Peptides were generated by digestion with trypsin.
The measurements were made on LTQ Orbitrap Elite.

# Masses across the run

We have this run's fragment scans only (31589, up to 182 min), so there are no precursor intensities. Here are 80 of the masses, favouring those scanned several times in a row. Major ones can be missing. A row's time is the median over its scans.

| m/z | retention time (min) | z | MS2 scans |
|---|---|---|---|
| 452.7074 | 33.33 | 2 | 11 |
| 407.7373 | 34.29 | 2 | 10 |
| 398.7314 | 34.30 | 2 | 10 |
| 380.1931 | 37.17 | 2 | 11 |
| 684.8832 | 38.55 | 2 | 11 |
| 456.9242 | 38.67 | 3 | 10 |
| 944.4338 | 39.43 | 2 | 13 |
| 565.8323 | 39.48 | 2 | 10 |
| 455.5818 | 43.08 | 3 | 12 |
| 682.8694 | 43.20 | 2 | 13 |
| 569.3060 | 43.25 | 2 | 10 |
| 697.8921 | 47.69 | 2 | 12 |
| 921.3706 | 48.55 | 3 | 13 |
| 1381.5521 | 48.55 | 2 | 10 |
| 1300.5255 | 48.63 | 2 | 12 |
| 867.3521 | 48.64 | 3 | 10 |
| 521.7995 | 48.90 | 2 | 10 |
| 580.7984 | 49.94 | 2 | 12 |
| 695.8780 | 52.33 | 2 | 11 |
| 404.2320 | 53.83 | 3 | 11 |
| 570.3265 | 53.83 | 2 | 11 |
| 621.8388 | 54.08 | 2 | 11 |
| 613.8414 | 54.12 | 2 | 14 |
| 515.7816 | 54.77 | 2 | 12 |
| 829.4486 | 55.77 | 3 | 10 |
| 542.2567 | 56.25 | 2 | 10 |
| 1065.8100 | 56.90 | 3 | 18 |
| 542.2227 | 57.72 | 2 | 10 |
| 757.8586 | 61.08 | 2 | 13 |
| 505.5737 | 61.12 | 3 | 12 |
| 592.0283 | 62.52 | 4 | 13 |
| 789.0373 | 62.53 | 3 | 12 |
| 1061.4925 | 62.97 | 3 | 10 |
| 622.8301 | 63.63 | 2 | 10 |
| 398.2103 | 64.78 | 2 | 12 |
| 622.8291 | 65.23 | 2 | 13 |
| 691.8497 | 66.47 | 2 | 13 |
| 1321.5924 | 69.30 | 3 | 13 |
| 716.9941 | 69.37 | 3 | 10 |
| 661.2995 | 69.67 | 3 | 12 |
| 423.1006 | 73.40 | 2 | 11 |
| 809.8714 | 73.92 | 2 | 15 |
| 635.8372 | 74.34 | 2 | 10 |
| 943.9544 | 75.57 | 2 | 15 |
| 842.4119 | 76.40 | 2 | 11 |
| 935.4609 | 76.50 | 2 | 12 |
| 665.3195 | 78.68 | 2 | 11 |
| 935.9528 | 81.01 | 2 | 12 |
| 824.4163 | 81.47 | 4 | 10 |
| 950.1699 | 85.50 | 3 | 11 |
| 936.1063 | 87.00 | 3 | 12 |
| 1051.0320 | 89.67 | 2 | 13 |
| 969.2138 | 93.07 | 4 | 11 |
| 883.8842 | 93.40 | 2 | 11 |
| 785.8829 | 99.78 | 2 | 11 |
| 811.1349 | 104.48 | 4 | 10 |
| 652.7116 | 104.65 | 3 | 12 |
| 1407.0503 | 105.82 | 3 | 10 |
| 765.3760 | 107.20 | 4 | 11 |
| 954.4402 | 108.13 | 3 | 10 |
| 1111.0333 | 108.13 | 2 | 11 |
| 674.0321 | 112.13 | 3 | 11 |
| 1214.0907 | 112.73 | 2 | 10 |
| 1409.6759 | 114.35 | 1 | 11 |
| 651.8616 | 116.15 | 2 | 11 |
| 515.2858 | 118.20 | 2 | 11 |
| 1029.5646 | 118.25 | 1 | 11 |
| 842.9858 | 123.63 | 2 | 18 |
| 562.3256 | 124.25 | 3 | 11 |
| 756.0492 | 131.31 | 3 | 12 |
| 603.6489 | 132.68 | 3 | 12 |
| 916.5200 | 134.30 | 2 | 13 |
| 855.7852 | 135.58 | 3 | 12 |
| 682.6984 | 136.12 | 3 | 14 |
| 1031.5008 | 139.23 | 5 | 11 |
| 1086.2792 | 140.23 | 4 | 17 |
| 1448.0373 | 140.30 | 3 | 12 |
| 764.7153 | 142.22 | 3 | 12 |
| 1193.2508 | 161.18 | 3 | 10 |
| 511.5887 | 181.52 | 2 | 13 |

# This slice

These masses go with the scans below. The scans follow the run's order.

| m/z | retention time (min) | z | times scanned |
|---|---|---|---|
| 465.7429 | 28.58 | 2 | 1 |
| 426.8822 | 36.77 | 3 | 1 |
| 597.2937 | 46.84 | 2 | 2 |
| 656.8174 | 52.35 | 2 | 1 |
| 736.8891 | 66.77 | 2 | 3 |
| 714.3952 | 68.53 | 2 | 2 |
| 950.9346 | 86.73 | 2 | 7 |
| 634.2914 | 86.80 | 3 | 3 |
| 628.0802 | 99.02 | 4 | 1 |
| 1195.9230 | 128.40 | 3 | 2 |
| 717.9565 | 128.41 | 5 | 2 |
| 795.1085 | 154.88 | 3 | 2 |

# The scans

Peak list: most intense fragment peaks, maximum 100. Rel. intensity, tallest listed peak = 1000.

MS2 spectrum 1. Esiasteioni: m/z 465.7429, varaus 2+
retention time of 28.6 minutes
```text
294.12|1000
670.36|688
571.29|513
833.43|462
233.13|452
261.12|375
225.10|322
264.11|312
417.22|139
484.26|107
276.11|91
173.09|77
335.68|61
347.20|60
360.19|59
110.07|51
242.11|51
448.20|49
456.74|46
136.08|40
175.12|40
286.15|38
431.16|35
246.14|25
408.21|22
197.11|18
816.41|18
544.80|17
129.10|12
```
Fragment ions:
- y1 +R, 175.12
- y3 +TA, 347.20
- y4 +H, 484.26
- y5 +S, 571.29
- y5²⁺, 286.15
- y6 +V, 670.36
- y6²⁺, 335.68
- y7 +Y, 833.43
- y7²⁺, 417.22
- b2 +PY, 261.12
- b3 +V, 360.19
- y7-NH3, 816.41
- y7-H2O²⁺, 408.21
- a2, 233.13
- precursor-H2O²⁺, 456.74
- TA internal, 173.09
- SH internal, 225.10
- imm. H, 110.07
- imm. Y, 136.08
Top hit: PYVSHTAR, 99%

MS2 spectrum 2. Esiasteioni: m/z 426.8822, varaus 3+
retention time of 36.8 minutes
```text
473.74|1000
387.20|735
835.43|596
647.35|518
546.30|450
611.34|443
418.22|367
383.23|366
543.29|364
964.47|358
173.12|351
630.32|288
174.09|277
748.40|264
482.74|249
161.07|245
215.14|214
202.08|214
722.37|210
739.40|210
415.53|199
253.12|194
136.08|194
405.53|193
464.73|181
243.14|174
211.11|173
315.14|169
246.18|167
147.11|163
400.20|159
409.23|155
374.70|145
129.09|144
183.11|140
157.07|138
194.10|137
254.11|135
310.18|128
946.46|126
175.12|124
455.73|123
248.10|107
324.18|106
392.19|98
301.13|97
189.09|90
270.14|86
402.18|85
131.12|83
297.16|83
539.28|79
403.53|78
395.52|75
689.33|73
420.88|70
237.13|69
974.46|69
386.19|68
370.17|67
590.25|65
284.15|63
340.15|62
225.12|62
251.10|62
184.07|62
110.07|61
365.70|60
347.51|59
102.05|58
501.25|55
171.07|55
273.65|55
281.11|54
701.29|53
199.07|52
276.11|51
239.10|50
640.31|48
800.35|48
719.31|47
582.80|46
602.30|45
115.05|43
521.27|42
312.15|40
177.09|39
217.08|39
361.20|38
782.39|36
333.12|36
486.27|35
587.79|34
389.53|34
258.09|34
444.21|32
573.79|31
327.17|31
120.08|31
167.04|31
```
Fragment ions:
- y1 +K, 147.11
- y2 +V, 246.18
- y4 +YH, 546.30
- y4²⁺, 273.65
- y5 +T, 647.35
- y5²⁺, 324.18
- y6 +T, 748.40
- y6²⁺, 374.70
- y7 +S, 835.43
- y7²⁺, 418.22
- y8 +E, 964.47
- y8²⁺, 482.74
- y9²⁺ +L, 539.28
- y10²⁺ +S, 582.80
- b2 +NS, 202.08
- b4 +LE, 444.21
- y5-NH3, 630.32
- y6-H2O²⁺, 365.70
- y8-H2O, 946.46
- y8-H2O²⁺, 473.74
- y10-H2O²⁺, 573.79
- a2, 174.09
- precursor-H2O³⁺, 420.88
- ST internal, 189.09
- LE-CO internal, 215.14
- LE-H2O internal, 225.12
- HV internal, 237.13
- LE internal, 243.14
- YH internal, 301.13
- TYH internal, 402.18
- TYHV internal, 501.25
- imm. H, 110.07
- imm. Y, 136.08
Top hit: NSLESTTYHVK, 99%

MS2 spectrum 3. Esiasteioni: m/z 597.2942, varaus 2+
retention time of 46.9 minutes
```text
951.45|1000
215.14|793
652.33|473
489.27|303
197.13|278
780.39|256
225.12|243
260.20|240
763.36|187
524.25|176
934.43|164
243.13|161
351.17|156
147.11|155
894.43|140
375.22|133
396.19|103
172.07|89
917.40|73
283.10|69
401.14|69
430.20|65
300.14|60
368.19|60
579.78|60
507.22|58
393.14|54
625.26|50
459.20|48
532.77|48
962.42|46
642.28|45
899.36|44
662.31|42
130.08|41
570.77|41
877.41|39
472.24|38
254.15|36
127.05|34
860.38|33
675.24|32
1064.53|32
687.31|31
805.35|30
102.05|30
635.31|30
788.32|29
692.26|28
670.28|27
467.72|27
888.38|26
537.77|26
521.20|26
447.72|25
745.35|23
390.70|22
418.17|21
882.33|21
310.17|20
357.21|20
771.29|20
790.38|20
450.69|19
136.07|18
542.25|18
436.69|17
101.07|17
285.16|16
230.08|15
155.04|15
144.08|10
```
Fragment ions:
- y1 +K, 147.11
- y2 +L, 260.20
- y3 +D, 375.22
- y4 +N, 489.27
- y5 +Y, 652.33
- y6 +Q, 780.39
- y6²⁺, 390.70
- y7 +N, 894.43
- y7²⁺, 447.72
- y8 +G, 951.45
- y9 +L, 1064.53
- y9²⁺, 532.77
- b2 +EL, 243.13
- b5 +GNQ, 542.25
- y1-NH3, 130.08
- y3-H2O, 357.21
- y4-NH3, 472.24
- y5-NH3, 635.31
- y6-NH3, 763.36
- y7-NH3, 877.41
- y8-NH3, 934.43
- y8-NH3²⁺, 467.72
- b2-H2O, 225.12
- b4-H2O, 396.19
- b5-H2O, 524.25
- b6-H2O, 687.31
- a1, 102.05
- a2, 215.14
- GN-CO internal, 144.08
- GN internal, 172.07
- ND internal, 230.08
- LGN internal, 285.16
- YND internal, 393.14
- QYND internal, 521.20
- imm. Q, 101.07
- imm. Y, 136.07
Top hit: ELGNQYNDLK, 99%

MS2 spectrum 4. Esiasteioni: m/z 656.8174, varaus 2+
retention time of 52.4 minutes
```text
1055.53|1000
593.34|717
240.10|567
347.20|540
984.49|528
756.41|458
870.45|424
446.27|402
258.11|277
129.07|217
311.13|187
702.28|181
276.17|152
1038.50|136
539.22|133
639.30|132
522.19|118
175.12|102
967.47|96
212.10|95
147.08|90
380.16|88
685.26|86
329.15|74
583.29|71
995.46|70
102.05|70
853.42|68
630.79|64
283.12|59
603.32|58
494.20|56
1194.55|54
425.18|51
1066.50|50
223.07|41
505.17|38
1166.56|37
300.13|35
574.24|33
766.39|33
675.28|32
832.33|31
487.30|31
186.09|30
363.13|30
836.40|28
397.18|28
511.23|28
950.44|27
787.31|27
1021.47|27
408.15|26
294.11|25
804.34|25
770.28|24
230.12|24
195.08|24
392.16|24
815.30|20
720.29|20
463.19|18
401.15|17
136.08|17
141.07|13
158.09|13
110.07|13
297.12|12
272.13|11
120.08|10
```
Fragment ions:
- y1 +R, 175.12
- y2 +T, 276.17
- y3 +A, 347.20
- y4 +V, 446.27
- y5 +F, 593.34
- y6 +Y, 756.41
- y7 +N, 870.45
- y8 +N, 984.49
- y9 +A, 1055.53
- b2 +EQ, 258.11
- b6, 720.29
- y1-NH3, 158.09
- y7-NH3, 853.42
- y8-NH3, 967.47
- y9-NH3, 1038.50
- y10-NH3, 1166.56
- y10-H2O²⁺, 583.29
- b2-H2O, 240.10
- b3-H2O, 311.13
- b4-H2O, 425.18
- b5-H2O, 539.22
- b6-H2O, 702.28
- a1, 102.05
- a2, 230.12
- AN internal, 186.09
- ANN internal, 300.13
- NNY internal, 392.16
- ANNY internal, 463.19
- imm. F, 120.08
- imm. Y, 136.08
Top hit: EQANNYFVATR, 99%

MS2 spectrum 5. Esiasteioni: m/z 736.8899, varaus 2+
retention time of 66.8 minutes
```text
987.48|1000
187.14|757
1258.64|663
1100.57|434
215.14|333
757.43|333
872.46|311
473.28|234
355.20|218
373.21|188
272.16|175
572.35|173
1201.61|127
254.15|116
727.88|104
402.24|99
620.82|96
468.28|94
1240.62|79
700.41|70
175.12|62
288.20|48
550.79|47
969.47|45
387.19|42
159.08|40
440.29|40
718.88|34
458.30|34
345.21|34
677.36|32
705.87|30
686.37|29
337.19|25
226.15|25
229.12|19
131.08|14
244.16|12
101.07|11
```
Fragment ions:
- y1 +R, 175.12
- y2 +I, 288.20
- y3 +N, 402.24
- y4 +A, 473.28
- y5 +V, 572.35
- y6 +Q, 700.41
- y7 +G, 757.43
- y8 +D, 872.46
- y9 +D, 987.48
- y10 +I, 1100.57
- y10²⁺, 550.79
- y11 +T, 1201.61
- y12 +G, 1258.64
- y13²⁺ +L, 686.37
- b2 +TL, 215.14
- b3 +G, 272.16
- b4 +T, 373.21
- y9-H2O, 969.47
- y12-H2O, 1240.62
- y12-H2O²⁺, 620.82
- y13-H2O²⁺, 677.36
- b3-H2O, 254.15
- b4-H2O, 355.20
- b5-H2O, 468.28
- a2, 187.14
- a3, 244.16
- a4, 345.21
- precursor-H2O²⁺, 727.88
- GT-CO internal, 131.08
- GT internal, 159.08
- ID internal, 229.12
- GTID internal, 387.19
- imm. Q, 101.07
Top hit: TLGTIDDGQVANIR, 99%

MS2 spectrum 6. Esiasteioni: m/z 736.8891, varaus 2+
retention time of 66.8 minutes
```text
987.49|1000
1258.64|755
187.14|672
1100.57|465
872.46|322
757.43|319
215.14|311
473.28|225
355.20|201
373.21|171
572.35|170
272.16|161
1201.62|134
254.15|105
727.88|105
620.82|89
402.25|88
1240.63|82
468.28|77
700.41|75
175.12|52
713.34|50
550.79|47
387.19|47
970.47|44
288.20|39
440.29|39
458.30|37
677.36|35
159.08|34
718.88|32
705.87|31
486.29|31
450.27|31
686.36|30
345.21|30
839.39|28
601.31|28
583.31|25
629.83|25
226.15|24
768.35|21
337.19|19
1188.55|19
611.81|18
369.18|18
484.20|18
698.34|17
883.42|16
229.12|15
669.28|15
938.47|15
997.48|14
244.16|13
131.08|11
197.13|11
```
The same precursor as scan 5 and at about the same time. The peaks in common include scan 5's y7, y8, y9, y10, y10²⁺, y11, y12 and y13²⁺.
Fragment ions:
- y1 +R, 175.12
- y2 +I, 288.20
- y3 +N, 402.25
- y4 +A, 473.28
- y5 +V, 572.35
- y6 +Q, 700.41
- y7 +G, 757.43
- y8 +D, 872.46
- y9 +D, 987.49
- y10 +I, 1100.57
- y10²⁺, 550.79
- y11 +T, 1201.62
- y12 +G, 1258.64
- y12²⁺, 629.83
- y13²⁺ +L, 686.36
- b2 +TL, 215.14
- b3 +G, 272.16
- b4 +T, 373.21
- b5 +I, 486.29
- b6 +D, 601.31
- y9-NH3, 970.47
- y12-H2O, 1240.63
- y12-H2O²⁺, 620.82
- y13-H2O²⁺, 677.36
- b2-H2O, 197.13
- b3-H2O, 254.15
- b4-H2O, 355.20
- b5-H2O, 468.28
- b6-H2O, 583.31
- b7-H2O, 698.34
- b9-H2O, 883.42
- a2, 187.14
- a3, 244.16
- a4, 345.21
- a5, 458.30
- precursor-H2O²⁺, 727.88
- GT-CO internal, 131.08
- GT internal, 159.08
- ID internal, 229.12
- GTID internal, 387.19
Top hit: TLGTIDDGQVANIR, 99%

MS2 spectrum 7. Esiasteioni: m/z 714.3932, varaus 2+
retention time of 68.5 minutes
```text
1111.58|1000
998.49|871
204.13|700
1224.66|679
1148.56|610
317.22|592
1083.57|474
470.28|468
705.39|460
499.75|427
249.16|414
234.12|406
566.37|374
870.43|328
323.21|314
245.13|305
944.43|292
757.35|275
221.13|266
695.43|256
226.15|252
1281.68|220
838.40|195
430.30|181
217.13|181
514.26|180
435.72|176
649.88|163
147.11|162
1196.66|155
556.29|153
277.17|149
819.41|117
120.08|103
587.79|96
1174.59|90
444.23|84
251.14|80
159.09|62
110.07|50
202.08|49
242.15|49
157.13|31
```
Fragment ions:
- y1 +K, 147.11
- y2 +G, 204.13
- y3 +I, 317.22
- y4 +I, 430.30
- y11²⁺, 649.88
- b4, 514.26
- b6 +NE, 757.35
- b7 +L, 870.43
- b7²⁺, 435.72
- b8 +Q, 998.49
- b8²⁺, 499.75
- b9 +I, 1111.58
- b9²⁺, 556.29
- b10 +I, 1224.66
- b11 +G, 1281.68
- a9, 1083.57
- a10, 1196.66
- precursor-H2O²⁺, 705.39
Top hit: ERLDNELQIIGK, 99%

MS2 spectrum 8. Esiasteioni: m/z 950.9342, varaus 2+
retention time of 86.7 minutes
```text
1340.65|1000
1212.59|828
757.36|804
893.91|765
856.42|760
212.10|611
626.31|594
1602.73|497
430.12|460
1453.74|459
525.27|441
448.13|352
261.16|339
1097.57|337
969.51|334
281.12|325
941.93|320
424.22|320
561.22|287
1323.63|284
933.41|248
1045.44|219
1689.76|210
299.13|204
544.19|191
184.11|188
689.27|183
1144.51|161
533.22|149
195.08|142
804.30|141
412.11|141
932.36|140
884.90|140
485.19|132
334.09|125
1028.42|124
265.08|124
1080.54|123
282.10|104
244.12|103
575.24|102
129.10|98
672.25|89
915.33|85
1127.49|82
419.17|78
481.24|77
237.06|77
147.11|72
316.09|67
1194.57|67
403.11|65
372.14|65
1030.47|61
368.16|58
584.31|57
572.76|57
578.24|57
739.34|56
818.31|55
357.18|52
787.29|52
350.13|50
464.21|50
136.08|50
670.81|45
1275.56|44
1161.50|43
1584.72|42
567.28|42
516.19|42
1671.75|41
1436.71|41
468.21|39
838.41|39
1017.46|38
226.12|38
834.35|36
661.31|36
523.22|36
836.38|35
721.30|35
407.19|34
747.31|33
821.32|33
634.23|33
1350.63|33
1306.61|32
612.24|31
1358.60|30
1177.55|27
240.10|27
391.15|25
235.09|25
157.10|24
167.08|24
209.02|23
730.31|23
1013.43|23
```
Fragment ions:
- y1 +K, 147.11
- y2 +N, 261.16
- y3 +Y, 424.22
- y4 +T, 525.27
- y5 +T, 626.31
- y6 +M, 757.36
- y7 +V, 856.42
- y8 +I, 969.51
- y9 +Q, 1097.57
- y10 +D, 1212.59
- y11 +Q, 1340.65
- y12 +I, 1453.74
- y13 +C[+45.9877], 1602.73
- y14 +S, 1689.76
- y15²⁺ +P, 893.91
- b2 +NP, 212.10
- b3 +S, 299.13
- b4 +C[+45.9877], 448.13
- b5 +I, 561.22
- b6 +Q, 689.27
- b7 +D, 804.30
- b8 +Q, 932.36
- b9 +I, 1045.44
- b10 +V, 1144.51
- b11 +M, 1275.56
- y1-H2O, 129.10
- y3-NH3, 407.19
- y6-H2O, 739.34
- y7-H2O, 838.41
- y9-NH3, 1080.54
- y10-H2O, 1194.57
- y11-NH3, 1323.63
- y12-NH3, 1436.71
- y13-H2O, 1584.72
- y14-H2O, 1671.75
- y14-H2O²⁺, 836.38
- y15-H2O²⁺, 884.90
- b2-NH3, 195.08
- b3-H2O, 281.12
- b4-H2O, 430.12
- b5-NH3, 544.19
- b6-NH3, 672.25
- b8-NH3, 915.33
- b9-NH3, 1028.42
- b10-NH3, 1127.49
- b12-H2O, 1358.60
- a2, 184.11
- a5, 533.22
- a9, 1017.46
- precursor-H2O²⁺, 941.93
- PSC[+45.9877] internal, 334.09
- IQD internal, 357.18
- C[+45.9877]IQ internal, 391.15
- PSC[+45.9877]IQ internal, 575.24
- imm. Y, 136.08
Top hit: NPSC[+45.9877]IQDQIVMTTYNK, 99%

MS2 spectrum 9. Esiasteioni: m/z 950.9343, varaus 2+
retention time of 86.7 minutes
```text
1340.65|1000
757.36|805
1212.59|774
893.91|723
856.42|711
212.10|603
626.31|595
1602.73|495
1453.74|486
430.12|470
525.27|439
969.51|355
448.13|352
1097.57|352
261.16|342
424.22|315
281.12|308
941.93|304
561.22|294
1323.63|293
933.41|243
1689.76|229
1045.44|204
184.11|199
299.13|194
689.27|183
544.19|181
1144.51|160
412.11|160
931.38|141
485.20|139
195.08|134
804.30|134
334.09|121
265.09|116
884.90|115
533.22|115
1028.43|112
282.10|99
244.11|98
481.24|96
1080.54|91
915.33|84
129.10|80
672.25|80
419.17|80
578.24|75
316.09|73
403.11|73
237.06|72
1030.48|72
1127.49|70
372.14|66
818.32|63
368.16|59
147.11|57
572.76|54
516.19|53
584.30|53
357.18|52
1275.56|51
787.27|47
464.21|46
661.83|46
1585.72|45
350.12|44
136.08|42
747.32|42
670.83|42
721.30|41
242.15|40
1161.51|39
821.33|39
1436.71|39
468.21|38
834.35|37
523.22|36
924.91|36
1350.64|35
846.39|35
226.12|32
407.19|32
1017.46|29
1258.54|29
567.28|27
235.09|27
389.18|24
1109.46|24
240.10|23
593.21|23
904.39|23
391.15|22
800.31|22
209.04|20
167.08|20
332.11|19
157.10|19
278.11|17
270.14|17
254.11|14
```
Same precursor as scan 8 and at about the same time. The peaks in common include that scan's y8, y9, y10, y11, y12, y13, y14 and y15²⁺.
Fragment ions:
- y1 +K, 147.11
- y2 +N, 261.16
- y3 +Y, 424.22
- y4 +T, 525.27
- y5 +T, 626.31
- y6 +M, 757.36
- y7 +V, 856.42
- y8 +I, 969.51
- y9 +Q, 1097.57
- y10 +D, 1212.59
- y11 +Q, 1340.65
- y11²⁺, 670.83
- y12 +I, 1453.74
- y13 +C[+45.9877], 1602.73
- y14 +S, 1689.76
- y15²⁺ +P, 893.91
- b2 +NP, 212.10
- b3 +S, 299.13
- b4 +C[+45.9877], 448.13
- b5 +I, 561.22
- b6 +Q, 689.27
- b7 +D, 804.30
- b9 +QI, 1045.44
- b10 +V, 1144.51
- b11 +M, 1275.56
- y1-H2O, 129.10
- y3-NH3, 407.19
- y9-NH3, 1080.54
- y11-NH3, 1323.63
- y11-H2O²⁺, 661.83
- y12-NH3, 1436.71
- y13-NH3, 1585.72
- b2-NH3, 195.08
- b3-H2O, 281.12
- b4-H2O, 430.12
- b5-NH3, 544.19
- b6-NH3, 672.25
- b7-NH3, 787.27
- b8-NH3, 915.33
- b9-NH3, 1028.43
- b10-NH3, 1127.49
- b11-NH3, 1258.54
- a2, 184.11
- a5, 533.22
- precursor-H2O²⁺, 941.93
- IQ internal, 242.15
- YN internal, 278.11
- PSC[+45.9877] internal, 334.09
- IQD internal, 357.18
- C[+45.9877]IQ internal, 391.15
- imm. Y, 136.08
Top hit: NPSC[+45.9877]IQDQIVMTTYNK, 99%

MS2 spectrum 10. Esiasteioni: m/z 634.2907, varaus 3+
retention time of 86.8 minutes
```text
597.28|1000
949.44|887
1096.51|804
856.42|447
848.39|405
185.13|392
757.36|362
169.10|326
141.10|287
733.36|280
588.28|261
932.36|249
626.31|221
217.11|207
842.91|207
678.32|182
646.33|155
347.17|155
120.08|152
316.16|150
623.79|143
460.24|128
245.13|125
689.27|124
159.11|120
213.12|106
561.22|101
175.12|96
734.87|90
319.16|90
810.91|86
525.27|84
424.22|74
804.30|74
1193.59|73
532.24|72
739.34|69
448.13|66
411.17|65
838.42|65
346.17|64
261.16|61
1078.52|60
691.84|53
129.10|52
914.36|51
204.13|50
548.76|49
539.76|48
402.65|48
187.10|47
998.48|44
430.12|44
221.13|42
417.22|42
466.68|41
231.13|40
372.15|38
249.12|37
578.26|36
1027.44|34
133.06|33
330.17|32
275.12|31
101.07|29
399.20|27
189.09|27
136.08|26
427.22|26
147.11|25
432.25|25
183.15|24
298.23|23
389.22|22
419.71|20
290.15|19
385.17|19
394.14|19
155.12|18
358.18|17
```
Same neutral mass as scan 8, at another charge and at about the same time. The peaks in common include that scan's b8, y1, y2, y3, y4, y5, y6 and y7.
Fragment ions:
- y1 +K, 147.11
- y2 +N, 261.16
- y3 +Y, 424.22
- y4 +T, 525.27
- y5 +T, 626.31
- y6 +M, 757.36
- y7 +V, 856.42
- b4, 448.13
- b5 +I, 561.22
- b6 +Q, 689.27
- b7 +D, 804.30
- b8 +Q, 932.36
- y6-H2O, 739.34
- y7-H2O, 838.42
- y7-H2O²⁺, 419.71
- b4-H2O, 430.12
- b8-H2O, 914.36
- b9-H2O, 1027.44
- QDQ internal, 372.15
- imm. Y, 136.08
Top hit: NPSC[+45.9877]IQDQIVMTTYNK, 99%

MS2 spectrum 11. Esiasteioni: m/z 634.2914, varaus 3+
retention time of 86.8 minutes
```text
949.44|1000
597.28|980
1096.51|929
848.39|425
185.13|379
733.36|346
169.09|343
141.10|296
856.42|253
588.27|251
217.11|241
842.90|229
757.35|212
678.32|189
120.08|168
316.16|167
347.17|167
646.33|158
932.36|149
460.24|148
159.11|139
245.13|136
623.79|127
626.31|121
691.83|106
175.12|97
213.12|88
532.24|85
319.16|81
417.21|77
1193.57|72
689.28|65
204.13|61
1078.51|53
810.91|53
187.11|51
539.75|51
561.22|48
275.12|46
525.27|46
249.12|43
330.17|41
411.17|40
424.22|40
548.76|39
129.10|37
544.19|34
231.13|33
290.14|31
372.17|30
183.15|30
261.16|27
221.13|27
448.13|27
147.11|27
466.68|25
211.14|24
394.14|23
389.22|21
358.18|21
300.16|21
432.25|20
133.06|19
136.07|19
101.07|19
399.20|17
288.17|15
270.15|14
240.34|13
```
Same neutral mass as scan 8, in a different charge state and at about the same time. Recurring here: that scan's b8, y1, y2, y3, y4, y5, y6 and y7.
Fragment ions:
- y1 +K, 147.11
- y2 +N, 261.16
- y3 +Y, 424.22
- y4 +T, 525.27
- y5 +T, 626.31
- y6 +M, 757.35
- y7 +V, 856.42
- b4, 448.13
- b5 +I, 561.22
- b6 +Q, 689.28
- b8 +DQ, 932.36
- y1-H2O, 129.10
- b5-NH3, 544.19
- imm. Q, 101.07
- imm. Y, 136.07
Top hit: NPSC[+45.9877]IQDQIVMTTYNK, 90%

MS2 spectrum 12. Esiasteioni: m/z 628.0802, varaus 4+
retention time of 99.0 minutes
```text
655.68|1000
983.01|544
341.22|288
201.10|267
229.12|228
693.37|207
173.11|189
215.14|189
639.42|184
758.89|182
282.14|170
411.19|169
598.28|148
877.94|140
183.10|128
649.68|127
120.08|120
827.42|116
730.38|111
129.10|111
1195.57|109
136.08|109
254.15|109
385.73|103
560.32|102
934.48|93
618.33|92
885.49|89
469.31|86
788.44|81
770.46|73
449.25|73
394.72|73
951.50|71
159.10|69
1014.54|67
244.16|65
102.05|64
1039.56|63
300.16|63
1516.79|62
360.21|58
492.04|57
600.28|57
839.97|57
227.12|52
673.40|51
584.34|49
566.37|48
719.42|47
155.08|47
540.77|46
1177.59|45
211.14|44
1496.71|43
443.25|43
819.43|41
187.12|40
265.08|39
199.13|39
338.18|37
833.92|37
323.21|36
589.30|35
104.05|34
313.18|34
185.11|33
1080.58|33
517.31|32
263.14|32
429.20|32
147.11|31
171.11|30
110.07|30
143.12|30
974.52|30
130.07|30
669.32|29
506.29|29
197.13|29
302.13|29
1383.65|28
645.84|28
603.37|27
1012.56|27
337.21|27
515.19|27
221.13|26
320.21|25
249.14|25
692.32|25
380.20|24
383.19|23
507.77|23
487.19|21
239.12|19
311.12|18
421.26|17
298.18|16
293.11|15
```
Fragment ions:
- y1 +K, 147.11
- y3 +PP, 341.22
- y3²⁺, 171.11
- y4 +K, 469.31
- y6 +GI, 639.42
- y6²⁺, 320.21
- y7 +M, 770.46
- y7²⁺, 385.73
- y8 +D, 885.49
- y8²⁺, 443.25
- y9 +E, 1014.54
- y9²⁺, 507.77
- y10 +Y, 1177.59
- y10²⁺, 589.30
- y11²⁺ +I, 645.84
- y13 +PE, 1516.79
- y13²⁺, 758.89
- y14²⁺ +H, 827.42
- y15²⁺ +T, 877.94
- y16²⁺ +L, 934.48
- y17²⁺ +P, 983.01
- y17³⁺, 655.68
- y18²⁺ +L, 1039.56
- y18³⁺, 693.37
- b3 +EAV, 300.16
- b4 +E, 429.20
- y3-H2O, 323.21
- b3-H2O, 282.14
- b4-H2O, 411.19
- a1, 102.05
- LT-H2O internal, 197.13
- LP internal, 211.14
- LT internal, 215.14
- VE internal, 229.12
- YE internal, 293.11
- PLTH internal, 449.25
- imm. M, 104.05
- imm. H, 110.07
- imm. Y, 136.08
Top hit: EAVELPLTHPEIYEDMGIKPPK selected as M+3, 98%

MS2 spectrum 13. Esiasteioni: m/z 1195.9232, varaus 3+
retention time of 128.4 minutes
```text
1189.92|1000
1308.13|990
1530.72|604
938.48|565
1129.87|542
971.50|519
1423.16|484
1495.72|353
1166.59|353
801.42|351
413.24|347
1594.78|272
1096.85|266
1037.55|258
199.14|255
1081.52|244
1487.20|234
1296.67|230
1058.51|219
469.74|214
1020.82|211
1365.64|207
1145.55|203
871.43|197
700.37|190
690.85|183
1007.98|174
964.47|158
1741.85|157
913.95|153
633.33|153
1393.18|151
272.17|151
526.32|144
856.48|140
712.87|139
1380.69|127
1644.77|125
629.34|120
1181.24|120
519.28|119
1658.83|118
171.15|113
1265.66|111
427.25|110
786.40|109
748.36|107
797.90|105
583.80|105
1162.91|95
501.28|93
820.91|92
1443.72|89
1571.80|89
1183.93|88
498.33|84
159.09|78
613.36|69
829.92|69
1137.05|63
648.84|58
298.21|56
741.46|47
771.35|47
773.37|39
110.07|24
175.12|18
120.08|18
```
Fragment ions:
- y1 +R, 175.12
- y2 +P, 272.17
- y4 +TQ, 501.28
- y5 +Q, 629.34
- y6 +A, 700.37
- y7 +T, 801.42
- y8 +H, 938.48
- y8²⁺, 469.74
- y9 +V, 1037.55
- y9²⁺, 519.28
- y10 +E, 1166.59
- y10²⁺, 583.80
- y11 +V, 1265.66
- y11²⁺, 633.33
- y12 +D, 1380.69
- y12²⁺, 690.85
- y13 +D, 1495.72
- y13²⁺, 748.36
- y14 +V, 1594.78
- y14²⁺, 797.90
- y15 +F, 1741.85
- y15²⁺, 871.43
- y16²⁺ +W, 964.47
- y17²⁺ +S, 1007.98
- y18²⁺ +F, 1081.52
- y19²⁺ +Q, 1145.55
- y22²⁺ +PEV, 1308.13
- y23²⁺ +D, 1365.64
- y24²⁺ +D, 1423.16
- y25²⁺ +K, 1487.20
- y26²⁺ +S, 1530.72
- y28²⁺ +DI, 1644.77
- y28³⁺, 1096.85
- y29³⁺ +V, 1129.87
- b2 +VV, 199.14
- b3 +V, 298.21
- b4 +D, 413.24
- b5 +I, 526.32
- b6 +S, 613.36
- b8 +KD, 856.48
- b9 +D, 971.50
- b12 +PEV, 1296.67
- b12²⁺, 648.84
- b13²⁺ +Q, 712.87
- b14 +F, 1571.80
- b14²⁺, 786.40
- b15 +S, 1658.83
- b15²⁺, 829.92
- b24²⁺, 1393.18
- b15-H2O²⁺, 820.91
- b16-H2O²⁺, 913.95
- a2, 171.15
- a5, 498.33
- precursor-H2O³⁺, 1189.92
- VVDI internal, 427.25
- imm. H, 110.07
- imm. F, 120.08
- imm. W, 159.09
Top hit: VVVDISKDDPEVQFSWFVDDVEVHTAQTQPR, 99%

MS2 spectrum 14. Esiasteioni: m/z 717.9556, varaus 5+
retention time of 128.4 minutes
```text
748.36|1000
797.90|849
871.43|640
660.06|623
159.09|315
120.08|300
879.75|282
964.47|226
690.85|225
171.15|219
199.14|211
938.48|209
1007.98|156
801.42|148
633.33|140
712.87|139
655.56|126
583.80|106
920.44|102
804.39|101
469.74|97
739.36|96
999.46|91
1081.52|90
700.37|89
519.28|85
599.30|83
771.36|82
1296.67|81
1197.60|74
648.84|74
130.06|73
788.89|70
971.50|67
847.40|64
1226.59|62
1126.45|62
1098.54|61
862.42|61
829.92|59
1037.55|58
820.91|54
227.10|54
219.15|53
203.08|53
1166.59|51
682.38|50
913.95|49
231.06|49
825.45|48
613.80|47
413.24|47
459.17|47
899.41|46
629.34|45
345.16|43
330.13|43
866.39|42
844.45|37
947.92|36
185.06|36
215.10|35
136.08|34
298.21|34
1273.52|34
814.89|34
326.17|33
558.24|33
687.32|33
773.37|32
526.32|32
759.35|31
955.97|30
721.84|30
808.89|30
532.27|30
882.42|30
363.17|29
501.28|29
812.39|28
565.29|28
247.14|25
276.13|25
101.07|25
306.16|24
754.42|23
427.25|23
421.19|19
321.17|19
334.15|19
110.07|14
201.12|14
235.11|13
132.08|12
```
The same neutral mass as scan 13, in a different charge state and at about the same time. Shared peaks include scan 13's y11²⁺, y12²⁺, y13²⁺, y14²⁺, y15²⁺, y16²⁺, y17²⁺ and y18²⁺.
Fragment ions:
- y4, 501.28
- y5 +Q, 629.34
- y6 +A, 700.37
- y7 +T, 801.42
- y8 +H, 938.48
- y8²⁺, 469.74
- y9 +V, 1037.55
- y9²⁺, 519.28
- y10 +E, 1166.59
- y10²⁺, 583.80
- y11²⁺ +V, 633.33
- y12²⁺ +D, 690.85
- y13²⁺ +D, 748.36
- y14²⁺ +V, 797.90
- y14³⁺, 532.27
- y15²⁺ +F, 871.43
- y16²⁺ +W, 964.47
- y17²⁺ +S, 1007.98
- y18²⁺ +F, 1081.52
- b2 +VV, 199.14
- b3 +V, 298.21
- b4 +D, 413.24
- b5 +I, 526.32
- b9, 971.50
- b11 +PE, 1197.60
- b11²⁺, 599.30
- b12 +V, 1296.67
- b12²⁺, 648.84
- b13²⁺ +Q, 712.87
- b15²⁺ +FS, 829.92
- y13-H2O²⁺, 739.36
- y14-H2O²⁺, 788.89
- y15-H2O²⁺, 862.42
- y17-NH3²⁺, 999.46
- b15-H2O²⁺, 820.91
- b16-H2O²⁺, 913.95
- a2, 171.15
- VD internal, 215.10
- FV-CO internal, 219.15
- PE internal, 227.10
- DD internal, 231.06
- FV internal, 247.14
- QF internal, 276.13
- WF-CO internal, 306.16
- PEV internal, 326.17
- VDD internal, 330.13
- WF internal, 334.15
- QFS-H2O internal, 345.16
- QFS internal, 363.17
- FSW internal, 421.19
- VVDI internal, 427.25
- DDVE internal, 459.17
- imm. Q, 101.07
- imm. H, 110.07
- imm. F, 120.08
- imm. W, 159.09
Top hit: VVVDISKDDPEVQFSWFVDDVEVHTAQTQPR, 99%

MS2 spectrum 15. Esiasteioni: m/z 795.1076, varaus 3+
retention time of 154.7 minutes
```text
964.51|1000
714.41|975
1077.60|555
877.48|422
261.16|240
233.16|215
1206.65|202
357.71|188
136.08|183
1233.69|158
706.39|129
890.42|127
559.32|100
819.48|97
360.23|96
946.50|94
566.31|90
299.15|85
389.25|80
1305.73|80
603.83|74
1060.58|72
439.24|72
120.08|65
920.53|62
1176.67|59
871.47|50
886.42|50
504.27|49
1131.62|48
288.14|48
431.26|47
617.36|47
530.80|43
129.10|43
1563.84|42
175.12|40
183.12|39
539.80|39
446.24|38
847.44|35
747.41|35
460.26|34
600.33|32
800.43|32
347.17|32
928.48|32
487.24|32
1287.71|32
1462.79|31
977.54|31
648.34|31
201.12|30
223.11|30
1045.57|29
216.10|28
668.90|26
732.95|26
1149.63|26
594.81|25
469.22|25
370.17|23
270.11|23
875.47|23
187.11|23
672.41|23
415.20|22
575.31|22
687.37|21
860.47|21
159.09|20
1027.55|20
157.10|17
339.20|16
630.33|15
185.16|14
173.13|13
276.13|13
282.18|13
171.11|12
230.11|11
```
Fragment ions:
- y1 +R, 175.12
- y3 +TI, 389.25
- y5 +LD, 617.36
- y6 +P, 714.41
- y6²⁺, 357.71
- y7 +Y, 877.48
- y7²⁺, 439.24
- y8 +S, 964.51
- y9 +I, 1077.60
- y10 +V, 1176.67
- y11 +G, 1233.69
- y14 +GTA, 1462.79
- y15 +T, 1563.84
- b2 +FI, 261.16
- b3 +V, 360.23
- b4 +A, 431.26
- b5 +Q, 559.32
- b6 +F, 706.39
- b7 +I, 819.48
- b8 +T, 920.53
- b9 +G, 977.54
- b11 +TA, 1149.63
- b12 +G, 1206.65
- b13 +V, 1305.73
- y5-NH3, 600.33
- y8-H2O, 946.50
- b10-H2O, 1060.58
- b11-H2O, 1131.62
- b13-H2O, 1287.71
- a2, 233.16
- GV-CO internal, 129.10
- GV internal, 157.10
- VA internal, 171.11
- IS-CO internal, 173.13
- IS internal, 201.12
- GTA internal, 230.11
- QF internal, 276.13
- AQF internal, 347.17
- VAQF internal, 446.24
- AQFI internal, 460.26
- imm. F, 120.08
- imm. Y, 136.08
Top hit: FIVAQFITGTAGVISYPLDTIR selected as M+1, 99%

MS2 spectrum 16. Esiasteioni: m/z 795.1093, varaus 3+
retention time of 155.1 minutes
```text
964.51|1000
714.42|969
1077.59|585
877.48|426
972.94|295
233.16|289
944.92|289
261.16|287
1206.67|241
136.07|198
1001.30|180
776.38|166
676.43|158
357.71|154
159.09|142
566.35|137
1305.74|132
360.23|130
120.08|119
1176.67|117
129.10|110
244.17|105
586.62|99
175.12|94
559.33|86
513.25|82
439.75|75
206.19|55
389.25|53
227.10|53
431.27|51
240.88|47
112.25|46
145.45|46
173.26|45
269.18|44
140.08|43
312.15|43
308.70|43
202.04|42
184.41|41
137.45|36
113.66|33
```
Fragment ions:
- y1 +R, 175.12
- y3 +TI, 389.25
- y6 +PLD, 714.42
- y6²⁺, 357.71
- y7 +Y, 877.48
- y8 +S, 964.51
- y9 +I, 1077.59
- y10 +V, 1176.67
- b2 +FI, 261.16
- b3 +V, 360.23
- b4 +A, 431.27
- b5 +Q, 559.33
- b12, 1206.67
- b13 +V, 1305.74
- a2, 233.16
- imm. F, 120.08
- imm. Y, 136.07
Top hit: FIVAQFITGTAGVISYPLDTIR selected as M+1, 99%

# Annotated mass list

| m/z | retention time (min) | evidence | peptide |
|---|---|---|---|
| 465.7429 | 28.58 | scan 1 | PYVSHTAR |
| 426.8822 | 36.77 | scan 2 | NSLESTTYHVK |
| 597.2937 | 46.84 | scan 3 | ELGNQYNDLK |
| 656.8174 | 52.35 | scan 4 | EQANNYFVATR |
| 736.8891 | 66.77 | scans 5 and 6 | TLGTIDDGQVANIR |
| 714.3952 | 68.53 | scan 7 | ERLDNELQIIGK |
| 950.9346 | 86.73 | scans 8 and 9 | NPSC[+45.9877]IQDQIVMTTYNK |
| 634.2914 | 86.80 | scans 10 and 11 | NPSC[+45.9877]IQDQIVMTTYNK |
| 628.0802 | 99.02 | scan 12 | EAVELPLTHPEIYEDMGIKPPK selected as M+3 |
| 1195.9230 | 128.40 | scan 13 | VVVDISKDDPEVQFSWFVDDVEVHTAQTQPR |
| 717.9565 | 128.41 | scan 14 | VVVDISKDDPEVQFSWFVDDVEVHTAQTQPR |
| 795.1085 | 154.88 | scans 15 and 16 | FIVAQFITGTAGVISYPLDTIR selected as M+1 |